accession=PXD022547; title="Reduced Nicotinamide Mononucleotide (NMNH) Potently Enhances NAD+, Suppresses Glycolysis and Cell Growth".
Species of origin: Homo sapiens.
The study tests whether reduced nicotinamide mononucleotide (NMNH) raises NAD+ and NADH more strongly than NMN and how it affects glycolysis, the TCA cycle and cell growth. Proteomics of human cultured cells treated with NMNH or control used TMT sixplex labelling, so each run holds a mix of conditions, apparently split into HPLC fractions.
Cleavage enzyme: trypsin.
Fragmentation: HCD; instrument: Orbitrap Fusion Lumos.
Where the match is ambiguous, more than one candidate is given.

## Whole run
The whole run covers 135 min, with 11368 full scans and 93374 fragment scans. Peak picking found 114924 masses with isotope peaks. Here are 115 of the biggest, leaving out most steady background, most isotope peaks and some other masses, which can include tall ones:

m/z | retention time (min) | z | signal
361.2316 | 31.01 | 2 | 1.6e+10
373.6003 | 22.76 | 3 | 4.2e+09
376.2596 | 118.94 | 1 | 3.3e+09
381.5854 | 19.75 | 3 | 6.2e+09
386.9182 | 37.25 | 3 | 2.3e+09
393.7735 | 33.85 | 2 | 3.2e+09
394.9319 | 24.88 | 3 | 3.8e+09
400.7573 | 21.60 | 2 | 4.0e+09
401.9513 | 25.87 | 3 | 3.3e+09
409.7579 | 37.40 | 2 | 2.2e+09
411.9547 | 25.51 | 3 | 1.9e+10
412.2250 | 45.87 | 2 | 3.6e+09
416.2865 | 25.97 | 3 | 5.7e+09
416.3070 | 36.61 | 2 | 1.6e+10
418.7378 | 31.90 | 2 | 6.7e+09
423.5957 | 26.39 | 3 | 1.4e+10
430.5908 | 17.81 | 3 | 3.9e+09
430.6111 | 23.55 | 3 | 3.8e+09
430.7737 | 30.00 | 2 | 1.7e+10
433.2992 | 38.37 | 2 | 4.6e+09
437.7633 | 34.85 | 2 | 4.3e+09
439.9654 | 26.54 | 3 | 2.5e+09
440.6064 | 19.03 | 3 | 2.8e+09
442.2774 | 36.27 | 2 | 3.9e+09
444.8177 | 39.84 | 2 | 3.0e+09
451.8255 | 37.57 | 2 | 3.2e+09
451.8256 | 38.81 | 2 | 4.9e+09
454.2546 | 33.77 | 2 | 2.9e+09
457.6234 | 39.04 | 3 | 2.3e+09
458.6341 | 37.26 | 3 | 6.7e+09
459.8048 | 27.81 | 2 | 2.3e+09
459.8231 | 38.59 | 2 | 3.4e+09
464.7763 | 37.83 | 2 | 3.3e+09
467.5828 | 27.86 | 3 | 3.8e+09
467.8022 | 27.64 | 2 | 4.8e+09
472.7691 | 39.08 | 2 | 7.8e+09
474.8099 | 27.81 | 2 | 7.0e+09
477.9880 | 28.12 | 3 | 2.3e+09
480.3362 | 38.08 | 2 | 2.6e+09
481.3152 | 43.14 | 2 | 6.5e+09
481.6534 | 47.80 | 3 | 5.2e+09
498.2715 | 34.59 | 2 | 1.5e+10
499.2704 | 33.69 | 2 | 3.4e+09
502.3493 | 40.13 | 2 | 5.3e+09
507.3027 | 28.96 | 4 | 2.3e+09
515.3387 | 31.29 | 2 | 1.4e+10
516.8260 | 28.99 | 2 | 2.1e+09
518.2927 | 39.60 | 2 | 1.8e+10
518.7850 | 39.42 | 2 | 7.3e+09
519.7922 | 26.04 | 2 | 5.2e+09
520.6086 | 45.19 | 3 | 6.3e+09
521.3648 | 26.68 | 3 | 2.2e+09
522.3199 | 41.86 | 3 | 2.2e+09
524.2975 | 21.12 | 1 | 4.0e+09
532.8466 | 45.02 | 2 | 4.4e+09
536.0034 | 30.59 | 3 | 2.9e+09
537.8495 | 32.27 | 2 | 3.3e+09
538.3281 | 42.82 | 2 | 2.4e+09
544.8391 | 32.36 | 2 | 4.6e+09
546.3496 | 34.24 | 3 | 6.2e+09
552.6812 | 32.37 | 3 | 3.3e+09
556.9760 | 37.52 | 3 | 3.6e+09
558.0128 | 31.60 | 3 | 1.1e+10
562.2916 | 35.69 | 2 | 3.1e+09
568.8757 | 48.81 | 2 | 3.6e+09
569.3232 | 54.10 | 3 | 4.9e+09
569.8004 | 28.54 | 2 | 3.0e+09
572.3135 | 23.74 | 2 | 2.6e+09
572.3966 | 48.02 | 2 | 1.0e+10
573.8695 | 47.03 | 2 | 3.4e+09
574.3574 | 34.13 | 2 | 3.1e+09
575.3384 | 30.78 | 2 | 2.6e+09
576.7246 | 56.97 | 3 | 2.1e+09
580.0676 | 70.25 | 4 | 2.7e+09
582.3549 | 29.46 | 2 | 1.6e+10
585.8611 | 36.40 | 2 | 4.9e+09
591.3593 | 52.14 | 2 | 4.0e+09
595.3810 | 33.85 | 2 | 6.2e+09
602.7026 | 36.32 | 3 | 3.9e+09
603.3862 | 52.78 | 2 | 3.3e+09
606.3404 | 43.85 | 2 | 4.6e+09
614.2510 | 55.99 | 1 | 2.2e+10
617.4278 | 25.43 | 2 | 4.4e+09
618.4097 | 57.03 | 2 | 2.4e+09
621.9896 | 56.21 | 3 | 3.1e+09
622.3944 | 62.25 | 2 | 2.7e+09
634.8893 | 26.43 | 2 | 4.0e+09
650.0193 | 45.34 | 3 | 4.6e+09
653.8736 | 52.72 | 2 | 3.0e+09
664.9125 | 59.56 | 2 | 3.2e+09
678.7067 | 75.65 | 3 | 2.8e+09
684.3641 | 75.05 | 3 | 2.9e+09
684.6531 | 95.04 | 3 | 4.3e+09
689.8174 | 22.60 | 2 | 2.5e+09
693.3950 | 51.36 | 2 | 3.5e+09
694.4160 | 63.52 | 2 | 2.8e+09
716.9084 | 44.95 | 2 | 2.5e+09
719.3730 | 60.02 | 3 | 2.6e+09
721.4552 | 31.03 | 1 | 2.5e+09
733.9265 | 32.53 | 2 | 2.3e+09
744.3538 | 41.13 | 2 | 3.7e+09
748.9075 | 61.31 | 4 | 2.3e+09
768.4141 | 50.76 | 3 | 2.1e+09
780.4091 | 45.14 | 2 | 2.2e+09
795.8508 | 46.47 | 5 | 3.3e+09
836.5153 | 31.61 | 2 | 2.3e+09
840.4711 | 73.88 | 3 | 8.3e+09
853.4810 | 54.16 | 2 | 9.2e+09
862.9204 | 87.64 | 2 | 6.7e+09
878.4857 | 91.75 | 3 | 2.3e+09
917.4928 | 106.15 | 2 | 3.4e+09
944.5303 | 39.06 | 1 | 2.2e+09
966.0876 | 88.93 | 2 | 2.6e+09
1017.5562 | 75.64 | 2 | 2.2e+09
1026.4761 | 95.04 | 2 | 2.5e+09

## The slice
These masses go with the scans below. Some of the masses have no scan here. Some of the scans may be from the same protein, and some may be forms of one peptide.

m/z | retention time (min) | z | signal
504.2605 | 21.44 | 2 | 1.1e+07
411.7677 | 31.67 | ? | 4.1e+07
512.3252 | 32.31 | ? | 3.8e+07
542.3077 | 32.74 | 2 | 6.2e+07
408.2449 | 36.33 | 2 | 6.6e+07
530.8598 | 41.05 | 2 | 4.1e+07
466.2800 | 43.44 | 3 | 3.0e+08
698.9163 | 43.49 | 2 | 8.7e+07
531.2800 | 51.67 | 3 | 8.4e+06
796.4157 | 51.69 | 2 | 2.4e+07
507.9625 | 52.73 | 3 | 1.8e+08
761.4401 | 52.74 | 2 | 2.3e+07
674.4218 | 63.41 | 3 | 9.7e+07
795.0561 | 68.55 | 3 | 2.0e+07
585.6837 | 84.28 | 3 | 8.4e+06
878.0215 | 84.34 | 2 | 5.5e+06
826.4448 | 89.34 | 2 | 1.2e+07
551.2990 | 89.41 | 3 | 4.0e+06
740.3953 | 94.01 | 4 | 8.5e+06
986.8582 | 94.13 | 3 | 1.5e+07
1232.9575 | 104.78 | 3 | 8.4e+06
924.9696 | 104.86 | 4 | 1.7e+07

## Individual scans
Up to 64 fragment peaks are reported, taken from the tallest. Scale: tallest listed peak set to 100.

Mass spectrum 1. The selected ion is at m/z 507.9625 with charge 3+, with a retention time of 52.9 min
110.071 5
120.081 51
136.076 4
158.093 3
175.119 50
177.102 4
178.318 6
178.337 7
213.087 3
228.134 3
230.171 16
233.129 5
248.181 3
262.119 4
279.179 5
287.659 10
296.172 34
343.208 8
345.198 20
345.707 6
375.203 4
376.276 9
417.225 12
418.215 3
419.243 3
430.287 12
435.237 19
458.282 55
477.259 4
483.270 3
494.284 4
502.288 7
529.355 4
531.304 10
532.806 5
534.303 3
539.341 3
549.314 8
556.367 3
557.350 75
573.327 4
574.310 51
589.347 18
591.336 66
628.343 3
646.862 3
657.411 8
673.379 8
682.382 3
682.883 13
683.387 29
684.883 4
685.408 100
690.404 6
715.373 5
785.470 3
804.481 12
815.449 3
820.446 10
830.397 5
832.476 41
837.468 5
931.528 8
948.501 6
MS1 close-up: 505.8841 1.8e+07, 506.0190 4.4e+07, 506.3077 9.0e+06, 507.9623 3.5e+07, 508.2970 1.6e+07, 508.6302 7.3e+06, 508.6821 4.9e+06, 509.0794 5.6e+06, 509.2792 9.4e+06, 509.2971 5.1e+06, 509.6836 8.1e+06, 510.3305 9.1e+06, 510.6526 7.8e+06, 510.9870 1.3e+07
Assignment: [+229.1629]-DIVQFVPYRR [0.99]
Protein: Copine-1 (CPNE1, Q99829)
Fragment annotation: 120.081: F immonium; 136.076: Y immonium; 158.093: y1-NH3; 175.119: y1; 228.134: internal VQ; 230.171: cleaved tag; 287.659: y4-NH3²⁺; 296.172: y4²⁺; 345.198: b1; 345.707: y5²⁺; 375.203: internal VQF; 417.225: internal PYR; 419.243: y6²⁺; 430.287: a2; 458.282: b2; 477.259: y3-NH3; 483.270: y7²⁺; 494.284: y3; 502.288: precursor-NH3³⁺; 529.355: a3; 532.806: y8²⁺; 539.341: b3-H2O; 557.350: b3; 573.327: y4-H2O; 574.310: y4-NH3; 589.347: y9²⁺; 591.336: y4; 657.411: a4; 673.379: y5-NH3; 685.408: b4; 690.404: y5; 804.481: a5; 815.449: b5-NH3; 820.446: y6-NH3; 832.476: b5; 837.468: y6; 948.501: y7-NH3

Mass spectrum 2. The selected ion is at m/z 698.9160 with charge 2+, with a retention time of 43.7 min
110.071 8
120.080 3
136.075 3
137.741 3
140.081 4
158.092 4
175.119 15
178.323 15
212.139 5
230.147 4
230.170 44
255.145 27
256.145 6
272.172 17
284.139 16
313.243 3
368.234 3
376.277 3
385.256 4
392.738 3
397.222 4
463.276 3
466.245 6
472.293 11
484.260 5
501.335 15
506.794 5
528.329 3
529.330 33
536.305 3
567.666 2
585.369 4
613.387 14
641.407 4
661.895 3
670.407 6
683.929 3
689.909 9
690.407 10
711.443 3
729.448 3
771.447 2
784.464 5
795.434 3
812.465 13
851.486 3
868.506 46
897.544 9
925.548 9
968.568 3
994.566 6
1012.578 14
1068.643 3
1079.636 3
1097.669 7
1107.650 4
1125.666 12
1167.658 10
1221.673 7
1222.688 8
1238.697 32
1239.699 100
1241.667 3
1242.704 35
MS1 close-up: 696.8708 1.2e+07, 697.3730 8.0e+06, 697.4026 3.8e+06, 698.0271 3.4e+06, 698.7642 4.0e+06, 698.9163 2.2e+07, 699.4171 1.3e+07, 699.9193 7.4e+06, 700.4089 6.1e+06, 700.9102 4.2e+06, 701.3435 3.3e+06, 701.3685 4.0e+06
Assignment: GNK[+229.1629]PWISLPR [0.99]
Protein: Small ribosomal subunit protein eS4, X isoform (RPS4X, P62701) (or a close relative)
Fragment annotation: 158.092: y1-NH3; 175.119: y1; 230.170: cleaved tag; 255.145: y2-NH3; 256.145: internal PW-CO; 272.172: y2; 284.139: internal PW; 368.234: y3-NH3; 385.256: y3; 397.222: internal PWI; 463.276: b6²⁺; 472.293: y4; 484.260: internal PWIS; 501.335: a3; 506.794: b7²⁺; 529.330: b3; 585.369: y5; 613.387: y8²⁺; 661.895: y9-NH3²⁺; 670.407: y9²⁺; 689.909: precursor-H2O²⁺; 690.407: precursor-NH3²⁺; 771.447: y6; 784.464: a5; 795.434: b5-NH3; 812.465: b5; 851.486: y7-NH3; 868.506: y7; 925.548: b6; 994.566: b7-H2O; 1012.578: b7; 1097.669: a8; 1107.650: b8-H2O; 1125.666: b8

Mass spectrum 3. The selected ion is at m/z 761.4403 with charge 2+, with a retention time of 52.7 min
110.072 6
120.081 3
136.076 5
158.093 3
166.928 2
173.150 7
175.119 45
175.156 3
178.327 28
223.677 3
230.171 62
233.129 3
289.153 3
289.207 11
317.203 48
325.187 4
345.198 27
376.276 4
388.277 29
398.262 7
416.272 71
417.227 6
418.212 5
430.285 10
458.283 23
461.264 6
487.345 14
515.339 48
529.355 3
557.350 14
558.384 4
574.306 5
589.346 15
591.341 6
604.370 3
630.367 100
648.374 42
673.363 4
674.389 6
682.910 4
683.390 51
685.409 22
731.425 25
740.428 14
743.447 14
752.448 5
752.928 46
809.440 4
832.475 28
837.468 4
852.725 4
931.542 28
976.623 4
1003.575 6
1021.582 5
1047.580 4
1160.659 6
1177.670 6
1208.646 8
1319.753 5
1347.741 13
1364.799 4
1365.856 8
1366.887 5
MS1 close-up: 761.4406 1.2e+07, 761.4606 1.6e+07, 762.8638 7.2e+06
The same neutral mass as scan 1, in a different charge state and at about the same time. Shared peaks include scan 1's b2, b3, b4, b5, y1, y4, y6 and y9²⁺.
Assignment: [+229.1629]-DIVQFVPYRR [0.99]
Protein: Copine-1 (CPNE1, Q99829)
Fragment annotation: 120.081: F immonium; 136.076: Y immonium; 158.093: y1-NH3; 175.119: y1; 230.171: cleaved tag; 317.203: a1; 345.198: b1; 417.227: internal PYR; 430.285: a2; 458.283: b2; 529.355: a3; 557.350: b3; 574.306: y4-NH3; 589.346: y9²⁺; 591.341: y4; 674.389: b9²⁺; 685.409: b4; 752.448: precursor-H2O²⁺; 752.928: precursor-NH3²⁺; 832.475: b5; 837.468: y6; 931.542: b6; 1047.580: y8-NH3; 1160.659: y9-NH3; 1177.670: y9; 1347.741: b9

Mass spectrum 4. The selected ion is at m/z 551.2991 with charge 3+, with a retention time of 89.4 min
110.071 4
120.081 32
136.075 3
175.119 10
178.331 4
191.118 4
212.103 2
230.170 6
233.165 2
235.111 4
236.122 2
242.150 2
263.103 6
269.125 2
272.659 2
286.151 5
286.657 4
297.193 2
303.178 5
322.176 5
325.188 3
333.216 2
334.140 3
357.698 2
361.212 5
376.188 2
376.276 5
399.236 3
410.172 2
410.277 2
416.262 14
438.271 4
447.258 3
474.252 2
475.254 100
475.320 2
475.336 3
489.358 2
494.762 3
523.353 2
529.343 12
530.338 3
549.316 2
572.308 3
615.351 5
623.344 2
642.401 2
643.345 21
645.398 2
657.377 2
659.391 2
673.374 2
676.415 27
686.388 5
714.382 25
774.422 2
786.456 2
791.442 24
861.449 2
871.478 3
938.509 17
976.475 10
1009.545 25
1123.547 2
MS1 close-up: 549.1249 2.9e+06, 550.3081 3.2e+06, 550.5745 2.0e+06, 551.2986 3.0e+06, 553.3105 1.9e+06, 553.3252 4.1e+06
Assignment: [+229.1629]-MNPAAFDFLLQR [0.99]
Protein: DNA polymerase epsilon catalytic subunit A (POLE, Q07864)
Fragment annotation: 120.081: F immonium; 175.119: y1; 212.103: internal NP; 230.170: cleaved tag; 242.150: internal LQ; 263.103: internal FD; 286.151: y2-NH3; 303.178: y2; 333.216: a1; 334.140: internal AFD; 361.212: b1; 376.188: internal DFL; 399.236: y3-NH3; 410.172: internal FDF; 416.262: y3; 447.258: a2; 475.254: b2; 529.343: y4; 572.308: b3; 615.351: a4; 643.345: b4; 659.391: y5-NH3; 676.415: y5; 686.388: a5; 714.382: b5; 774.422: y6-NH3; 791.442: y6; 861.449: b6; 938.509: y7; 976.475: b7; 1009.545: y8; 1123.547: b8

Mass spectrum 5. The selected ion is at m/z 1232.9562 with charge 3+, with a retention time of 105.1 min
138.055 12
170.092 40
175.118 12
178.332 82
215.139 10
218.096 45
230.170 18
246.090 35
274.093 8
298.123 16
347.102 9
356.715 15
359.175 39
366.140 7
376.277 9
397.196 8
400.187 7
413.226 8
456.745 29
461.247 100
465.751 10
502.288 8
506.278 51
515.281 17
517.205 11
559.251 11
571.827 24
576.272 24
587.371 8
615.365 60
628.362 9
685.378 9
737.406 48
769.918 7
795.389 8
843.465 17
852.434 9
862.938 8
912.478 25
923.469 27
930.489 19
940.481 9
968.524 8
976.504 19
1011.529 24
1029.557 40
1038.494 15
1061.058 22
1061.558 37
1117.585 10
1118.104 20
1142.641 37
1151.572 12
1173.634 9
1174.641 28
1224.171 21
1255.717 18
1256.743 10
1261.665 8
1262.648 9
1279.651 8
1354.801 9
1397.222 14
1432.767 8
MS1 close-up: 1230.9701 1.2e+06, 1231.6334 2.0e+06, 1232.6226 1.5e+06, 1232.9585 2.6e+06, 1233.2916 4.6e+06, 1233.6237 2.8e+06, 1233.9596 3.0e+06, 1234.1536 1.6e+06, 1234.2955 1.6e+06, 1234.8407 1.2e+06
Assignment: [+229.1629]-ASNLPMSVIIVGVGGADFEAMEQLDADGGPLHTR [0.90]
Protein: Copine-1 (CPNE1, Q99829)
Fragment annotation: 175.118: y1; 230.170: cleaved tag; 413.226: y3; 502.288: b3; 587.371: a4; 615.365: b4; 737.406: y7; 843.465: b6; 852.434: y8; 912.478: b7-H2O; 923.469: y9; 930.489: b7; 1029.557: b8; 1038.494: y10; 1142.641: b9; 1151.572: y11; 1255.717: b10; 1279.651: y12; 1354.801: b11

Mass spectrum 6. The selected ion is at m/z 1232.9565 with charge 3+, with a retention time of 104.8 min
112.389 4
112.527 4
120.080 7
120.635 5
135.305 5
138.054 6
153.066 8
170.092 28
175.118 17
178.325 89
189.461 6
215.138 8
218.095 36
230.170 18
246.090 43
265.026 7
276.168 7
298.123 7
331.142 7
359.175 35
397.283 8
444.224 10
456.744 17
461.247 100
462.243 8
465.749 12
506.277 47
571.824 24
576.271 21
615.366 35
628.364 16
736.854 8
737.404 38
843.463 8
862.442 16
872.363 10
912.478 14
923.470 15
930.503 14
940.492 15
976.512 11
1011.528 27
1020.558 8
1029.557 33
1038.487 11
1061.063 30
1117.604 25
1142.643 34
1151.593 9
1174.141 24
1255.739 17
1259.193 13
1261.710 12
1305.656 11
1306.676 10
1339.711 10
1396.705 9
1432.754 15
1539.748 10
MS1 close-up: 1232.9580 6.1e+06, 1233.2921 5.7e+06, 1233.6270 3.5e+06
The same precursor as scan 5 and at about the same time. Recurring here: scan 5's b8, b9, b10, y1, y7, y9, y10 and y11.
Assignment: [+229.1629]-ASNLPMSVIIVGVGGADFEAMEQLDADGGPLHTR [0.90]
Protein: Copine-1 (CPNE1, Q99829)
Fragment annotation: 120.080: F immonium; 175.118: y1; 230.170: cleaved tag; 276.168: y2; 462.243: y9²⁺; 615.366: b4; 737.404: y7; 843.463: b6; 912.478: b7-H2O; 923.470: y9; 930.503: b7; 1029.557: b8; 1038.487: y10; 1142.643: b9; 1151.593: y11; 1255.739: b10; 1539.748: y14

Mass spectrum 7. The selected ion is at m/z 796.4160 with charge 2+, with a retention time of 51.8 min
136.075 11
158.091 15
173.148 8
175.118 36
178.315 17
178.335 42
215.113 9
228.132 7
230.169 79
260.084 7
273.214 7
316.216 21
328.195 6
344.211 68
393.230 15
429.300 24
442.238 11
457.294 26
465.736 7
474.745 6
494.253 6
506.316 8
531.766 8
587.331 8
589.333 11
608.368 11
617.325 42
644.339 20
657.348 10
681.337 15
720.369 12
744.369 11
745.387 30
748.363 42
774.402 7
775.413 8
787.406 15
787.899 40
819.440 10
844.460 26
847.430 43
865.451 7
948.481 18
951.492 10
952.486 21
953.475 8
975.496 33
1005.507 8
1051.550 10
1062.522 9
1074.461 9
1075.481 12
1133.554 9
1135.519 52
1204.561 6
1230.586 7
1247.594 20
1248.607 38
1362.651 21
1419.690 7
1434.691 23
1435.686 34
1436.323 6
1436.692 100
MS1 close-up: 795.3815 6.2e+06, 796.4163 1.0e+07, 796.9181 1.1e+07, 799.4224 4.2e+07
Assignment: [+229.1629]-NLC[+57.0215]MVTGGANLGR [0.99]
Protein: Small ribosomal subunit protein eS4, X isoform (RPS4X, P62701)
Fragment annotation: 158.091: y1-NH3; 175.118: y1; 215.113: y2-NH3; 228.132: internal NL; 230.169: cleaved tag; 316.216: a1; 328.195: y3-NH3; 344.211: b1; 429.300: a2; 442.238: y4-NH3; 457.294: b2; 589.333: a3; 617.325: b3; 644.339: y7; 720.369: a4; 745.387: y8; 748.363: b4; 787.406: precursor-H2O²⁺; 787.899: precursor-NH3²⁺; 819.440: a5; 844.460: y9; 847.430: b5; 948.481: b6; 975.496: y10; 1005.507: b7; 1062.522: b8; 1133.554: b9; 1135.519: y11; 1230.586: b10-NH3; 1247.594: b10; 1248.607: y12

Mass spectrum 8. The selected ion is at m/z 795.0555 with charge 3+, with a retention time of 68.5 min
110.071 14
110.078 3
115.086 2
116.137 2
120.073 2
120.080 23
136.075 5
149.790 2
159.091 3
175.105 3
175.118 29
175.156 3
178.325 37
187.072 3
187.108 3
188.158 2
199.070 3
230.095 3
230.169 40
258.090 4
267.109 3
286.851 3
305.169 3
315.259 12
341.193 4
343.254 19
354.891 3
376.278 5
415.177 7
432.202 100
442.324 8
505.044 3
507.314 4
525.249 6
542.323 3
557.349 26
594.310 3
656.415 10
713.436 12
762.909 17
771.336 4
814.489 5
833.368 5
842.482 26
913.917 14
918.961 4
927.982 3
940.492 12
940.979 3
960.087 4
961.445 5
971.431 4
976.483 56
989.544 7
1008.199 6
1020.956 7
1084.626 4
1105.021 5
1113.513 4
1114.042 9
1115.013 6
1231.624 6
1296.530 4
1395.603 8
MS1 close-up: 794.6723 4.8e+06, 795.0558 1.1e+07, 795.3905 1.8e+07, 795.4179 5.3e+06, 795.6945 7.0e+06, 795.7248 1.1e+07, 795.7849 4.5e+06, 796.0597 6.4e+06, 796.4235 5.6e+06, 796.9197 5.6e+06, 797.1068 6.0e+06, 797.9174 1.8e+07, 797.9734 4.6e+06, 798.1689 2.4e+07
Assignment: [+229.1629]-LVDVGEFSEEAQFRDPC[+57.0215]R [0.99]
Protein: DNA polymerase epsilon catalytic subunit A (POLE, Q07864)
Fragment annotation: 120.080: F immonium; 175.118: y1; 187.072: internal GE; 230.095: internal PC[+57.0215]-CO; 230.169: cleaved tag; 258.090: internal PC[+57.0215]; 315.259: a1; 343.254: b1; 415.177: y3-NH3; 432.202: y3; 442.324: b2; 525.249: y8²⁺; 557.349: b3; 656.415: b4; 713.436: b5; 771.336: y12²⁺; 814.489: a6; 833.368: y6-NH3; 842.482: b6; 913.917: y15²⁺; 918.961: b14²⁺; 961.445: y7-NH3; 971.431: y16²⁺; 976.483: b15²⁺; 989.544: b7; 1020.956: y17²⁺; 1105.021: b17²⁺

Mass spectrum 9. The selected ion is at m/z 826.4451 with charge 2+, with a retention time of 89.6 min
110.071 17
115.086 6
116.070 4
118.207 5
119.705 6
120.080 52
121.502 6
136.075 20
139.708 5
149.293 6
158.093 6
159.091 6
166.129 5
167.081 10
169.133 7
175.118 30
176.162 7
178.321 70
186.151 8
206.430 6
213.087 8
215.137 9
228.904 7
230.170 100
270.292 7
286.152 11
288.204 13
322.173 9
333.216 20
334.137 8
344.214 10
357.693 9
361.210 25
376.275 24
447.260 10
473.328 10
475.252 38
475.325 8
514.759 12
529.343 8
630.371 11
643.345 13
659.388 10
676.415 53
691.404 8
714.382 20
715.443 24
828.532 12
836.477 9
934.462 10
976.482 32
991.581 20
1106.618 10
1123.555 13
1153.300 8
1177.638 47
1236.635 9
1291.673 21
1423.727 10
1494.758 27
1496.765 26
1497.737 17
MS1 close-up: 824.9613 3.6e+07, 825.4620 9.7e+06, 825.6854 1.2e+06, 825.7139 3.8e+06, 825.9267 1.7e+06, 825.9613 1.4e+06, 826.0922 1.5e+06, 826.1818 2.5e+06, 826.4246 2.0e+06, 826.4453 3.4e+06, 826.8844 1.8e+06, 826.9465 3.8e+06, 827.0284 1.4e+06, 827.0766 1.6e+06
Same neutral mass as scan 4, in a different charge state and at about the same time. Shared peaks include that scan's b2, b4, b5, b7, b8, y1, y4 and y5.
Assignment: [+229.1629]-MNPAAFDFLLQR [0.99]
Protein: DNA polymerase epsilon catalytic subunit A (POLE, Q07864)
Fragment annotation: 120.080: F immonium; 158.093: y1-NH3; 175.118: y1; 230.170: cleaved tag; 286.152: y2-NH3; 333.216: a1; 361.210: b1; 447.260: a2; 475.252: b2; 529.343: y4; 643.345: b4; 659.388: y5-NH3; 676.415: y5; 714.382: b5; 976.482: b7; 1123.555: b8; 1177.638: y10; 1236.635: b9; 1291.673: y11

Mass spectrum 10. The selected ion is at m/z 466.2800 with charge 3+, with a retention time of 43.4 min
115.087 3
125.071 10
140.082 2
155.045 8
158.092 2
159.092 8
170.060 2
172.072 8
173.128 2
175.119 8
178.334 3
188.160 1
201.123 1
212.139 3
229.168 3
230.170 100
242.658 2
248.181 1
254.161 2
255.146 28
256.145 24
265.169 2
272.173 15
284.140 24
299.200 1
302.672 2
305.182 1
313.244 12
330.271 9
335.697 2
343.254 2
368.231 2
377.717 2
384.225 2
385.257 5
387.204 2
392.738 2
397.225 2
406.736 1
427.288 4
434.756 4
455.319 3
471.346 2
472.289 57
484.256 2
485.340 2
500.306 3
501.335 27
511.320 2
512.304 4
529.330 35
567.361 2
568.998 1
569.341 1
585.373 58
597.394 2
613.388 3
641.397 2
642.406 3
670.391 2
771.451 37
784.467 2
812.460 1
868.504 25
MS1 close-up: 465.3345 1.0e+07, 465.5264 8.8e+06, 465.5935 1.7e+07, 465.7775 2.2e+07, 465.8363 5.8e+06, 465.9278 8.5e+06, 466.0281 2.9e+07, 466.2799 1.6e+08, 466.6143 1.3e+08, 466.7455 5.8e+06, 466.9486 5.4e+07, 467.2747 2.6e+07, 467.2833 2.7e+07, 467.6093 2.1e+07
Same neutral mass as scan 2, in a different charge state and at about the same time. The peaks in common include scan 2's y1, y2, y3, y4, y5, y6, y7 and y8²⁺.
Assignment: GNK[+229.1629]PWISLPR [0.99]
Protein: Small ribosomal subunit protein eS4, X isoform (RPS4X, P62701) (or a close relative)
Fragment annotation: 155.045: b2-NH3; 158.092: y1-NH3; 159.092: W immonium; 172.072: b2; 173.128: internal IS-CO; 175.119: y1; 201.123: internal IS; 230.170: cleaved tag; 254.161: y2-H2O; 255.146: y2-NH3; 256.145: internal PW-CO; 265.169: b3²⁺; 272.173: y2; 284.140: internal PW; 305.182: b4-NH3²⁺; 368.231: y3-NH3; 377.717: y6-NH3²⁺; 385.257: y3; 387.204: internal WIS; 397.225: internal PWI; 406.736: b5²⁺; 434.756: y7²⁺; 455.319: internal K[+229.1629]P; 472.289: y4; 484.256: internal PWIS; 501.335: a3; 511.320: b3-H2O; 512.304: b3-NH3; 529.330: b3; 567.361: y5-H2O; 585.373: y5; 613.388: y8²⁺; 641.397: internal K[+229.1629]PW; 771.451: y6; 784.467: a5; 812.460: b5; 868.504: y7

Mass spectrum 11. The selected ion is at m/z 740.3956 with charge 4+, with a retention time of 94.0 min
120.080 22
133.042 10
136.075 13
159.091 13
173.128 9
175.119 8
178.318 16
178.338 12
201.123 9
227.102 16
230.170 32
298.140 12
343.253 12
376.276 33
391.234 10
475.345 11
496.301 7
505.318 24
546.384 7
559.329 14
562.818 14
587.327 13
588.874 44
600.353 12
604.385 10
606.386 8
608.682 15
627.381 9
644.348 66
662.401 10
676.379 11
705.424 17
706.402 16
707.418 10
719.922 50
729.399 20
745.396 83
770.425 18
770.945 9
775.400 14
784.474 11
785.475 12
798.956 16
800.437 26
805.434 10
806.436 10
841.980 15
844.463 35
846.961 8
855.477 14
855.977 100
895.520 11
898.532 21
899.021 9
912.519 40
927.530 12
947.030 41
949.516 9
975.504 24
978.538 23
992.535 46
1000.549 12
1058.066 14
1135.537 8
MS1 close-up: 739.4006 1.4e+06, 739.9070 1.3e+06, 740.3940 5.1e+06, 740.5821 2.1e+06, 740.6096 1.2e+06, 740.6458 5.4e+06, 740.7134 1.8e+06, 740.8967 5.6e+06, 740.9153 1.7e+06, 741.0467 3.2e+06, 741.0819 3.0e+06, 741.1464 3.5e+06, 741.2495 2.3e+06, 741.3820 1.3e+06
Relative to scan 7, the neutral mass is about 1366.74 Da heavier. The peaks in common include that scan's y1, y7, y8, y9, y10 and y11.
Assignment: [+229.1629]-ITDFIK[+229.1629]FDTGNLC[+57.0215]MVTGGANLGR [0.99]
Protein: Small ribosomal subunit protein eS4, X isoform (RPS4X, P62701)
Fragment annotation: 120.080: F immonium; 133.042: C(cam) immonium; 173.128: internal VT-CO; 175.119: y1; 201.123: internal VT; 230.170: cleaved tag; 343.253: b1; 559.329: b3; 587.327: y6; 588.874: b6²⁺; 644.348: y7; 706.402: b4; 719.922: b8²⁺; 745.396: y8; 798.956: b10²⁺; 844.463: y9; 855.977: b11²⁺; 912.519: b12²⁺; 975.504: y10; 992.535: b13²⁺; 1135.537: y11

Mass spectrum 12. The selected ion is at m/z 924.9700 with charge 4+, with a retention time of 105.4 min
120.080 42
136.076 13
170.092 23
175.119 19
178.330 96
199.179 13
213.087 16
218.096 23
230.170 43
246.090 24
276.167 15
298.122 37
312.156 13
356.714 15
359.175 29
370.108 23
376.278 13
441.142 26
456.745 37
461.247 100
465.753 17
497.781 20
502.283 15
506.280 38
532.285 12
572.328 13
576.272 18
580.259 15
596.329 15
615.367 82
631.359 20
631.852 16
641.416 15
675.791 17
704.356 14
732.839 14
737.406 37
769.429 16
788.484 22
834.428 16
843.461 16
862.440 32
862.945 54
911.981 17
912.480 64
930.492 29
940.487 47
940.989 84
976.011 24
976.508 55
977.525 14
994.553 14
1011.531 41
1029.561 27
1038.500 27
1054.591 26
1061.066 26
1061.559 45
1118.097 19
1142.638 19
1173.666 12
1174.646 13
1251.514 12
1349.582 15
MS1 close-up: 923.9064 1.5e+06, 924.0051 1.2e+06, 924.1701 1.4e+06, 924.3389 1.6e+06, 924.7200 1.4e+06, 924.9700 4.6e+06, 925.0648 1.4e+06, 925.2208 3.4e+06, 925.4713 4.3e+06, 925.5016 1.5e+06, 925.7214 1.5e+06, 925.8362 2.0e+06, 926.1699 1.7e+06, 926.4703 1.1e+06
Same neutral mass as scan 6, at another charge. Shared peaks include that scan's b6, b7, b8, b9, y1, y2, y7 and y10.
Assignment: [+229.1629]-ASNLPMSVIIVGVGGADFEAMEQLDADGGPLHTR [0.90]
Protein: Copine-1 (CPNE1, Q99829)
Fragment annotation: 120.080: F immonium; 175.119: y1; 230.170: cleaved tag; 276.167: y2; 502.283: b3; 615.367: b4; 737.406: y7; 834.428: y8-H2O; 843.461: b6; 912.480: b7-H2O; 930.492: b7; 1029.561: b8; 1038.500: y10; 1142.638: b9

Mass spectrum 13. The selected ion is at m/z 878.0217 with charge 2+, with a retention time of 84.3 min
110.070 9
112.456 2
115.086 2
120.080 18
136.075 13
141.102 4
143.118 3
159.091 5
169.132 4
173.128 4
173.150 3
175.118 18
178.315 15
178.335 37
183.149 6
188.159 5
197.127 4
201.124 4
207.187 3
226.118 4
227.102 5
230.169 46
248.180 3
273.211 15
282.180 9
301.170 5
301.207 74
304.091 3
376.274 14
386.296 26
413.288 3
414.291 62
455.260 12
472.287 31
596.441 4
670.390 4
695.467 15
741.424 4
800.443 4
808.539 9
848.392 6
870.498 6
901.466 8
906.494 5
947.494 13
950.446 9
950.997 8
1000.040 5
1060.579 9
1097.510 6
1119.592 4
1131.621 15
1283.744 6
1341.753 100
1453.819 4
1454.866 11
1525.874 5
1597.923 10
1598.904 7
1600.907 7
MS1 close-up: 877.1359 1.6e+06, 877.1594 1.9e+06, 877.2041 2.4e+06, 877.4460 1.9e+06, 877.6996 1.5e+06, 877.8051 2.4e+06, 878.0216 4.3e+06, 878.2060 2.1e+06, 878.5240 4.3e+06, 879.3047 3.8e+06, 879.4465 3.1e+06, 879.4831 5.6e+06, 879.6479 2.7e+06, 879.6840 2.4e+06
Assignment: [+229.1629]-AIPLAIFQAEPTVR [0.99]
Protein: DNA polymerase epsilon catalytic subunit A (POLE, Q07864)
Fragment annotation: 120.080: F immonium; 173.128: internal TV-CO; 175.118: y1; 201.124: internal TV; 227.102: internal EP; 230.169: cleaved tag; 273.211: a1; 282.180: internal PLA; 301.207: b1; 386.296: a2; 414.291: b2; 455.260: y4-NH3; 472.287: y4; 670.390: internal PLAIFQ; 695.467: b5; 808.539: b6; 947.494: y8; 1060.579: y9; 1131.621: y10; 1283.744: b10; 1341.753: y12

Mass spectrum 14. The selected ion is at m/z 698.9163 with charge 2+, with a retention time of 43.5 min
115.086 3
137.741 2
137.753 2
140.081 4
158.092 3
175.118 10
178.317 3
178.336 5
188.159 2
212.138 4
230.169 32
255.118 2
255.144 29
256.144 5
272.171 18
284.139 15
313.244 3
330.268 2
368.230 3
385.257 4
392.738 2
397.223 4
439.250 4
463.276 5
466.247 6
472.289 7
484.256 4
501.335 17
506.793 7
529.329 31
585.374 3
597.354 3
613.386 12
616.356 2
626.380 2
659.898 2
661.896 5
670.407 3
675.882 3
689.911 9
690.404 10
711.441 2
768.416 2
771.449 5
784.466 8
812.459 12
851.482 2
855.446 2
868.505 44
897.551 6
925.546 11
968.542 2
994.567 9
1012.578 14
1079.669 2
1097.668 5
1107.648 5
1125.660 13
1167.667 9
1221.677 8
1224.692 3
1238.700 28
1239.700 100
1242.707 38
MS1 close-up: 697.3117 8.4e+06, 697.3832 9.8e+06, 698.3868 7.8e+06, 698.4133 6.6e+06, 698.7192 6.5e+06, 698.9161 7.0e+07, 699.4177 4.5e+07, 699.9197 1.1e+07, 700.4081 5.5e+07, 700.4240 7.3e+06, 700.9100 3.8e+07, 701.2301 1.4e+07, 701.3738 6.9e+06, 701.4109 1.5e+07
Same neutral mass as scan 10, in a different charge state and at about the same time. The peaks in common include that scan's y1, y2, y3, y4, y5, y6, y7 and y8²⁺.
Assignment: GNK[+229.1629]PWISLPR [0.99]
Protein: Small ribosomal subunit protein eS4, X isoform (RPS4X, P62701) (or a close relative)
Fragment annotation: 158.092: y1-NH3; 175.118: y1; 230.169: cleaved tag; 255.144: y2-NH3; 256.144: internal PW-CO; 272.171: y2; 284.139: internal PW; 368.230: y3-NH3; 385.257: y3; 397.223: internal PWI; 463.276: b6²⁺; 472.289: y4; 484.256: internal PWIS; 501.335: a3; 506.793: b7²⁺; 529.329: b3; 585.374: y5; 613.386: y8²⁺; 626.380: b4; 661.896: y9-NH3²⁺; 670.407: y9²⁺; 689.911: precursor-H2O²⁺; 690.404: precursor-NH3²⁺; 771.449: y6; 784.466: a5; 812.459: b5; 851.482: y7-NH3; 868.505: y7; 897.551: a6; 925.546: b6; 994.567: b7-H2O; 1012.578: b7; 1097.668: a8; 1107.648: b8-H2O; 1125.660: b8

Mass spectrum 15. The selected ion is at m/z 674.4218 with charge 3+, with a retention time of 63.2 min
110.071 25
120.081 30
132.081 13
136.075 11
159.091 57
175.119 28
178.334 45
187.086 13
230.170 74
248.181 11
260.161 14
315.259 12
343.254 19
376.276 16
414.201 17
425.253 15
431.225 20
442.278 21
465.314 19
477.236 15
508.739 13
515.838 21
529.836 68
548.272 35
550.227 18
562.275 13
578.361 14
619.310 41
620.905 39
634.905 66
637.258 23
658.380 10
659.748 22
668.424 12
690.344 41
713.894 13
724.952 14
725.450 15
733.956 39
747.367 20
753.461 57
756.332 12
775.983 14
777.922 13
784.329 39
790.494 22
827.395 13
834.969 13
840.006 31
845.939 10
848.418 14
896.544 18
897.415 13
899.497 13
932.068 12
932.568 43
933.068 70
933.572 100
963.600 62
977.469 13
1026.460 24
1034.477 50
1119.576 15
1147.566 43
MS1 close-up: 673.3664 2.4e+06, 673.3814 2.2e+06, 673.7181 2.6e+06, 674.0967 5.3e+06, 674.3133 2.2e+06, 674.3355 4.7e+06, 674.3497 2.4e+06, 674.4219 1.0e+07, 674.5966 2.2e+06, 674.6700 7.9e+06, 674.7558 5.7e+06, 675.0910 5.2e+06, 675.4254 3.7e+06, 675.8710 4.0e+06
Assignment: [+229.1629]-IQTK[+229.1629]EPLPTLPLGR [0.99]
Protein: Serine protease HTRA2, mitochondrial (HTRA2, O43464)
Fragment annotation: 175.119: y1; 230.170: cleaved tag; 315.259: a1; 343.254: b1; 425.253: y4-NH3; 442.278: y4; 465.314: b4²⁺; 529.836: b5²⁺; 578.361: b6²⁺; 634.905: b7²⁺; 668.424: precursor-H2O³⁺; 724.952: b9-H2O²⁺; 725.450: y11²⁺; 733.956: b9²⁺; 753.461: y7; 775.983: y12²⁺; 790.494: b10²⁺; 840.006: y13²⁺; 963.600: y9

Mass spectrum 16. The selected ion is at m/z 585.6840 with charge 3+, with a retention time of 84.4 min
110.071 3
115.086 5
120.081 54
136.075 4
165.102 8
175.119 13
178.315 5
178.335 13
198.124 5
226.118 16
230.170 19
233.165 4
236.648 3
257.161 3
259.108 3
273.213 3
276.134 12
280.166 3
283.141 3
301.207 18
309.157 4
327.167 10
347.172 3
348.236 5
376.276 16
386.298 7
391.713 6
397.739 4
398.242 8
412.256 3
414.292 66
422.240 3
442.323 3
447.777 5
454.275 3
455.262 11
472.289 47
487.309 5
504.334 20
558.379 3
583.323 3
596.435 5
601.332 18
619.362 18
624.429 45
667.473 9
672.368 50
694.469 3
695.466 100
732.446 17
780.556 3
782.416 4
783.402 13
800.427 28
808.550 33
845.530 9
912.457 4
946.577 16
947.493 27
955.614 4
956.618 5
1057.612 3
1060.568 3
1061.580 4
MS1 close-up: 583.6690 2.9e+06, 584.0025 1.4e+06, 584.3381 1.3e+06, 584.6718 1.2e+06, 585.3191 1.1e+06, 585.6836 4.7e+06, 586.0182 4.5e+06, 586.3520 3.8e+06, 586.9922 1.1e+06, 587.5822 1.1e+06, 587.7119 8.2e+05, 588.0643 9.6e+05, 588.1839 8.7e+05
The same neutral mass as scan 13, at another charge and at about the same time. The peaks in common include scan 13's b1, b2, b5, b6, y1, y4 and y8.
Assignment: [+229.1629]-AIPLAIFQAEPTVR [0.99]
Protein: DNA polymerase epsilon catalytic subunit A (POLE, Q07864)
Fragment annotation: 120.081: F immonium; 175.119: y1; 230.170: cleaved tag; 236.648: y4²⁺; 257.161: y2-NH3; 273.213: a1; 276.134: internal FQ; 301.207: b1; 347.172: internal FQA; 386.298: a2; 391.713: y7-H2O²⁺; 414.292: b2; 454.275: y4-H2O; 455.262: y4-NH3; 472.289: y4; 583.323: y5-H2O; 596.435: a4; 601.332: y5; 624.429: b4; 667.473: a5; 672.368: y6; 695.466: b5; 780.556: a6; 782.416: y7-H2O; 783.402: y7-NH3; 800.427: y7; 808.550: b6; 947.493: y8; 955.614: b7

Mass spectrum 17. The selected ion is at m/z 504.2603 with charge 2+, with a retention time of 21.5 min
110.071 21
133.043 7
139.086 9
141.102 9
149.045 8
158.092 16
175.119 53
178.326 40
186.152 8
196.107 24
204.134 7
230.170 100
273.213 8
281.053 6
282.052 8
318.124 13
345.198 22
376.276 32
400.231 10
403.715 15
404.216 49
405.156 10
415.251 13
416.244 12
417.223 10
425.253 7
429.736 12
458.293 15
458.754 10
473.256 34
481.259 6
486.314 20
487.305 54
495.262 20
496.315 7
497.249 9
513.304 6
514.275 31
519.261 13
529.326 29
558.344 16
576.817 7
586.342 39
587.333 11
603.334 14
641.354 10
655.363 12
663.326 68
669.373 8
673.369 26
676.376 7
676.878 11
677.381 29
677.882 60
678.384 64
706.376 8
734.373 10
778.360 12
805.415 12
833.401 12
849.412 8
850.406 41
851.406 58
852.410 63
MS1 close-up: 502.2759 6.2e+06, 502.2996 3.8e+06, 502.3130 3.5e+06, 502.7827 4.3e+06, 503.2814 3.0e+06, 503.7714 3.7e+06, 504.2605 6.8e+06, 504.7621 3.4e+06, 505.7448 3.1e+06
Assignment: [+229.1629]-DAGLSC[+57.0215]R [0.95]
Protein: DNA polymerase epsilon catalytic subunit A (POLE, Q07864)
Fragment annotation: 133.043: C(cam) immonium; 158.092: y1-NH3; 175.119: y1; 230.170: cleaved tag; 318.124: y2-NH3; 345.198: b1; 405.156: y3-NH3; 473.256: b3; 495.262: precursor-H2O²⁺; 558.344: a4; 586.342: b4; 655.363: b5-H2O; 663.326: y6; 673.369: b5; 833.401: b6

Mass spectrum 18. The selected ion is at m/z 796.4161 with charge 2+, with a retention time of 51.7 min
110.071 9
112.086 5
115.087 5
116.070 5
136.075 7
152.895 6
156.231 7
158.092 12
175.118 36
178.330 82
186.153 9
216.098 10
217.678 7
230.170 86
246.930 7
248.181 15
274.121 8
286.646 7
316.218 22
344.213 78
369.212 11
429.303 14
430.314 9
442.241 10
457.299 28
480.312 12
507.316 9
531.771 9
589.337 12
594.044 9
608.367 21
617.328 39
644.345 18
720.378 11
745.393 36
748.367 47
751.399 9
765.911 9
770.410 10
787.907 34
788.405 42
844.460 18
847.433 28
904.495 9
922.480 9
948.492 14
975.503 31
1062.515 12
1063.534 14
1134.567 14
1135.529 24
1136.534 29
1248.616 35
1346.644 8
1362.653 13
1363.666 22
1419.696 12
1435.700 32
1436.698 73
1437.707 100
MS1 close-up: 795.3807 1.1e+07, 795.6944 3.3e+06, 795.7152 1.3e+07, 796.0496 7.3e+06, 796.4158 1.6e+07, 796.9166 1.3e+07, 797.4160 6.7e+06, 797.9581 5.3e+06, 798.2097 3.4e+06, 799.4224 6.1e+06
Same precursor as scan 7 and at about the same time. Recurring here: that scan's b8, y1, y7, y8, y9, y10, y11 and y12.
Assignment: [+229.1629]-NLC[+57.0215]MVTGGANLGR [0.99]
Protein: Small ribosomal subunit protein eS4, X isoform (RPS4X, P62701)
Fragment annotation: 112.086: R-NH3 immonium; 158.092: y1-NH3; 175.118: y1; 216.098: internal TGG; 230.170: cleaved tag; 274.121: internal LC[+57.0215]; 316.218: a1; 344.213: b1; 429.303: a2; 442.241: y4-NH3; 457.299: b2; 589.337: a3; 617.328: b3; 644.345: y7; 745.393: y8; 748.367: b4; 787.907: precursor-NH3²⁺; 788.405: precursor-NH3²⁺ M+1; 844.460: y9; 847.433: b5; 948.492: b6; 975.503: y10; 1062.515: b8; 1135.529: y11; 1136.534: y11 M+1; 1248.616: y12

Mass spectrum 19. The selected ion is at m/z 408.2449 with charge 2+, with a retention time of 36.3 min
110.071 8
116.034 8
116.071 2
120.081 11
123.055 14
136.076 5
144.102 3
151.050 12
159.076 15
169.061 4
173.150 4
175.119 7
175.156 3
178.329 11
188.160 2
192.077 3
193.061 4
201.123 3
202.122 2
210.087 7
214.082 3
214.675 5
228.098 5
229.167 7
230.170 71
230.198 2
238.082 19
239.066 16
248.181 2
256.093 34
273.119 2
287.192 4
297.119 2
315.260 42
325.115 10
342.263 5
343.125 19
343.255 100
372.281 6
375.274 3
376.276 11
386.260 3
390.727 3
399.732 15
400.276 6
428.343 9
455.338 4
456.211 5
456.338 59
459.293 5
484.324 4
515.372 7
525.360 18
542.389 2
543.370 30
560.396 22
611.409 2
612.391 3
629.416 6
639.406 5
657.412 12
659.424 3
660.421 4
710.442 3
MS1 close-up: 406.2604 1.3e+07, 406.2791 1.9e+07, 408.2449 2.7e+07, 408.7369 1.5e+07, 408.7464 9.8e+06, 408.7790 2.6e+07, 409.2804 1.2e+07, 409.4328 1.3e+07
Assignment: unassigned

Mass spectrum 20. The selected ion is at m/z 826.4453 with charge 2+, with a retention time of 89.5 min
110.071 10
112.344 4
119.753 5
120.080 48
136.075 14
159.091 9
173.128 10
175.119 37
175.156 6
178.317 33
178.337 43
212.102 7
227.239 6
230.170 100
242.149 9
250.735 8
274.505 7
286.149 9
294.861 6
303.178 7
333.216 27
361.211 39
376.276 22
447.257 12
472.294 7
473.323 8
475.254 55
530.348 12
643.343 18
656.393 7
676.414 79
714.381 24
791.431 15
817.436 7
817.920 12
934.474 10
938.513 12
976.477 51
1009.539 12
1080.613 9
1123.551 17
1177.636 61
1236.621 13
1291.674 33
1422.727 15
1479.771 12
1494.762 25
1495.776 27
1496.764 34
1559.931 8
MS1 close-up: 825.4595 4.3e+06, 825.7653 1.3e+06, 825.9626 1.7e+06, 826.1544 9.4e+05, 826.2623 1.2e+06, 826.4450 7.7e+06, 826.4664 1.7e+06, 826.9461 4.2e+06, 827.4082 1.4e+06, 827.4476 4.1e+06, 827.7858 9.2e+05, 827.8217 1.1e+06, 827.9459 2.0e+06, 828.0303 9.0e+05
Same precursor as scan 9 and at about the same time. Recurring here: scan 9's b5, b7, b8, b9, y1, y5, y10 and y11.
Assignment: [+229.1629]-MNPAAFDFLLQR [0.99]
Protein: DNA polymerase epsilon catalytic subunit A (POLE, Q07864)
Fragment annotation: 120.080: F immonium; 175.119: y1; 212.102: internal NP; 230.170: cleaved tag; 242.149: internal LQ; 286.149: y2-NH3; 303.178: y2; 333.216: a1; 361.211: b1; 447.257: a2; 475.254: b2; 643.343: b4; 676.414: y5; 714.381: b5; 791.431: y6; 817.436: precursor-H2O²⁺; 817.920: precursor-NH3²⁺; 938.513: y7; 976.477: b7; 1009.539: y8; 1123.551: b8; 1177.636: y10; 1236.621: b9; 1291.674: y11

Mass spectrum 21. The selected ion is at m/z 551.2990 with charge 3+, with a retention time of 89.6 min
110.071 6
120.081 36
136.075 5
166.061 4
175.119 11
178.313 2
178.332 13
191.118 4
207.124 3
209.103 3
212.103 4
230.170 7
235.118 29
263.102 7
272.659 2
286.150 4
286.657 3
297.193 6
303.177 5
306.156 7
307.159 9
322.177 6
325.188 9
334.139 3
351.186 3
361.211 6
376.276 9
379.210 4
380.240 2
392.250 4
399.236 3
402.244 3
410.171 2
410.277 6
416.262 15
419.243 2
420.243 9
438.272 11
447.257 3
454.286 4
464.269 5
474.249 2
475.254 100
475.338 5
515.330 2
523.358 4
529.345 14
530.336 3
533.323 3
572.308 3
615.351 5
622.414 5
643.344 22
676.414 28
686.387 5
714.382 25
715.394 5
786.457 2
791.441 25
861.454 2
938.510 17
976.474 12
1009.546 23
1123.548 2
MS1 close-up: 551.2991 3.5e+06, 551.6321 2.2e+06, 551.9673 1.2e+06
The same precursor as scan 4 and at about the same time. The peaks in common include scan 4's y1, y2, y3, y4, y5, y6, y7 and y8.
Assignment: [+229.1629]-MNPAAFDFLLQR [0.99]
Protein: DNA polymerase epsilon catalytic subunit A (POLE, Q07864)
Fragment annotation: 120.081: F immonium; 175.119: y1; 212.103: internal NP; 230.170: cleaved tag; 263.102: internal FD; 286.150: y2-NH3; 303.177: y2; 334.139: internal AFD; 361.211: b1; 399.236: y3-NH3; 410.171: internal FDF; 416.262: y3; 447.257: a2; 475.254: b2; 529.345: y4; 572.308: b3; 615.351: a4; 643.344: b4; 676.414: y5; 686.387: a5; 714.382: b5; 791.441: y6; 861.454: b6; 938.510: y7; 976.474: b7; 1009.546: y8; 1123.548: b8

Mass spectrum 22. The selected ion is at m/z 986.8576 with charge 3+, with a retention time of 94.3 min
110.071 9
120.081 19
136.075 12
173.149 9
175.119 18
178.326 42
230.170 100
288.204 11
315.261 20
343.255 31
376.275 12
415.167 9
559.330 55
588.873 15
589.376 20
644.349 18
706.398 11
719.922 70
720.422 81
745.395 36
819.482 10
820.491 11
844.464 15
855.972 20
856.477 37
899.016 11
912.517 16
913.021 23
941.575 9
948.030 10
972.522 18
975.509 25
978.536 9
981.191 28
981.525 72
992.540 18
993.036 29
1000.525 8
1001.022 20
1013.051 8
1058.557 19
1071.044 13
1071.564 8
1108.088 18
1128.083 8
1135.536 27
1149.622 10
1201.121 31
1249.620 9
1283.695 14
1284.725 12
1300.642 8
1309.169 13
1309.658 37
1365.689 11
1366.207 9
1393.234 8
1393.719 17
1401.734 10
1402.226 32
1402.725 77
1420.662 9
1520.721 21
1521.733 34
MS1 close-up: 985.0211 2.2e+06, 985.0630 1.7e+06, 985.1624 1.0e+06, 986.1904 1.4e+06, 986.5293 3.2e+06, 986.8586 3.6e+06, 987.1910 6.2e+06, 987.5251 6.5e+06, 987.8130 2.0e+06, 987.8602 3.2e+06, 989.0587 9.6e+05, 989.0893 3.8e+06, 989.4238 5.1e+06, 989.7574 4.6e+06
The same neutral mass as scan 11, at another charge and at about the same time. The peaks in common include that scan's b12²⁺, b13²⁺, y1, y7, y8, y9, y10 and y11.
Assignment: [+229.1629]-ITDFIK[+229.1629]FDTGNLC[+57.0215]MVTGGANLGR [0.99]
Protein: Small ribosomal subunit protein eS4, X isoform (RPS4X, P62701)
Fragment annotation: 120.081: F immonium; 175.119: y1; 230.170: cleaved tag; 315.261: a1; 343.255: b1; 559.330: b3; 588.873: b6²⁺; 589.376: b6²⁺ M+1; 644.349: y7; 706.398: b4; 719.922: b8²⁺; 720.422: b8²⁺ M+1; 745.395: y8; 819.482: b5; 844.464: y9; 855.972: b11²⁺; 856.477: b11²⁺ M+1; 912.517: b12²⁺; 913.021: b12²⁺ M+1; 975.509: y10; 981.191: precursor-NH3³⁺; 981.525: precursor-NH3³⁺ M+1; 992.540: b13²⁺; 993.036: b13²⁺ M+1; 1135.536: y11; 1249.620: y21-NH3²⁺; 1520.721: y15; 1521.733: y15 M+1

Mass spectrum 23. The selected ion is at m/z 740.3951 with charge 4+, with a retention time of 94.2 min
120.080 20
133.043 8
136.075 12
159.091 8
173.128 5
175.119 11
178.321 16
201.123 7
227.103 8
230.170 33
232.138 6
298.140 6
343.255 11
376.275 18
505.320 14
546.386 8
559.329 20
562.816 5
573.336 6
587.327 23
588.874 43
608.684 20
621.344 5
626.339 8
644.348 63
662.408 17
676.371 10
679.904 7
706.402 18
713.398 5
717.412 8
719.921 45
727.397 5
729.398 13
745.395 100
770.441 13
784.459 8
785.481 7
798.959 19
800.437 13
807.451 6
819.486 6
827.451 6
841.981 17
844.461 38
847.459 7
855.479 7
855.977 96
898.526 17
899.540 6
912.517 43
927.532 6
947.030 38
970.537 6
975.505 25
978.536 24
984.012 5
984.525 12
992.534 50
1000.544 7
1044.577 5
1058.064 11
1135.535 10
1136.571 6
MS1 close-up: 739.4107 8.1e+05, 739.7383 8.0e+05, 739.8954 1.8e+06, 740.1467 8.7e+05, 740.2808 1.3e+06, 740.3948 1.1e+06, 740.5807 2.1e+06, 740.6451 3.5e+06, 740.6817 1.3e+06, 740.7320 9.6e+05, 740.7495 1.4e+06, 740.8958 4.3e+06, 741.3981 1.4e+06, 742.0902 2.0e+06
Same neutral mass as scan 22, at another charge and at about the same time. The peaks in common include that scan's b12²⁺, b13²⁺, y1, y7, y8, y9, y10 and y11.
Assignment: [+229.1629]-ITDFIK[+229.1629]FDTGNLC[+57.0215]MVTGGANLGR [0.99]
Protein: Small ribosomal subunit protein eS4, X isoform (RPS4X, P62701)
Fragment annotation: 120.080: F immonium; 133.043: C(cam) immonium; 173.128: internal VT-CO; 175.119: y1; 201.123: internal VT; 230.170: cleaved tag; 232.138: y2; 343.255: b1; 559.329: b3; 587.327: y6; 588.874: b6²⁺; 644.348: y7; 662.408: b7²⁺; 706.402: b4; 719.921: b8²⁺; 745.395: y8; 770.441: b9²⁺; 798.959: b10²⁺; 819.486: b5; 844.461: y9; 847.459: b11-NH3²⁺; 855.977: b11²⁺; 912.517: b12²⁺; 975.505: y10; 992.534: b13²⁺; 1058.064: b14²⁺; 1135.535: y11

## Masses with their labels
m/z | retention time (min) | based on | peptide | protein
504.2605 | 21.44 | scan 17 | [+229.1629]-DAGLSC[+57.0215]R | POLE
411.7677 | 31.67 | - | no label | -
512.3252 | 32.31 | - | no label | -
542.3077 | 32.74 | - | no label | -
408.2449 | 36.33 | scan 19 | no label | -
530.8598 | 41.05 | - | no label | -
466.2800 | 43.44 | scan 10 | GNK[+229.1629]PWISLPR | RPS4X (or a close relative)
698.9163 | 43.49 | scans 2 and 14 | GNK[+229.1629]PWISLPR | RPS4X (or a close relative)
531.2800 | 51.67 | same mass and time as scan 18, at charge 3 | [+229.1629]-NLC[+57.0215]MVTGGANLGR | RPS4X
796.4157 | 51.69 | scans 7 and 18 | [+229.1629]-NLC[+57.0215]MVTGGANLGR | RPS4X
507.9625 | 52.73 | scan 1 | [+229.1629]-DIVQFVPYRR | CPNE1
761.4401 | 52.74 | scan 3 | [+229.1629]-DIVQFVPYRR | CPNE1
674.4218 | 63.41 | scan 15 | [+229.1629]-IQTK[+229.1629]EPLPTLPLGR | HTRA2
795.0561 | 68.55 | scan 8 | [+229.1629]-LVDVGEFSEEAQFRDPC[+57.0215]R | POLE
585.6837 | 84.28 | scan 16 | [+229.1629]-AIPLAIFQAEPTVR | POLE
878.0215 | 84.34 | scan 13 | [+229.1629]-AIPLAIFQAEPTVR | POLE
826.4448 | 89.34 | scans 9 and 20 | [+229.1629]-MNPAAFDFLLQR | POLE
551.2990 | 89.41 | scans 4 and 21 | [+229.1629]-MNPAAFDFLLQR | POLE
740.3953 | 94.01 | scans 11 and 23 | [+229.1629]-ITDFIK[+229.1629]FDTGNLC[+57.0215]MVTGGANLGR | RPS4X
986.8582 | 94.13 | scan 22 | [+229.1629]-ITDFIK[+229.1629]FDTGNLC[+57.0215]MVTGGANLGR | RPS4X
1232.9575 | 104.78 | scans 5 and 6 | [+229.1629]-ASNLPMSVIIVGVGGADFEAMEQLDADGGPLHTR | CPNE1
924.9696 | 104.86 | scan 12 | [+229.1629]-ASNLPMSVIIVGVGGADFEAMEQLDADGGPLHTR | CPNE1

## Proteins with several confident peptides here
- Scans 1, 3, 5, 6 and 12: 2 peptides of Copine-1 (CPNE1, Q99829). These scans cover residues 438-471 and 479-488 of its 537 residues.
- Scans 2, 7, 10, 11, 14, 18, 22 and 23: 3 peptides of Small ribosomal subunit protein eS4, X isoform (RPS4X, P62701). These scans cover residues 169-191 and 231-240 of its 263 residues. 1 of the peptides could also come from a close relative.
- Scans 4, 8, 9, 13, 16, 17, 20 and 21: 4 peptides of DNA polymerase epsilon catalytic subunit A (POLE, Q07864). These scans cover residues 562-573, 1071-1077, 1093-1106 and 2132-2149 of its 2286 residues.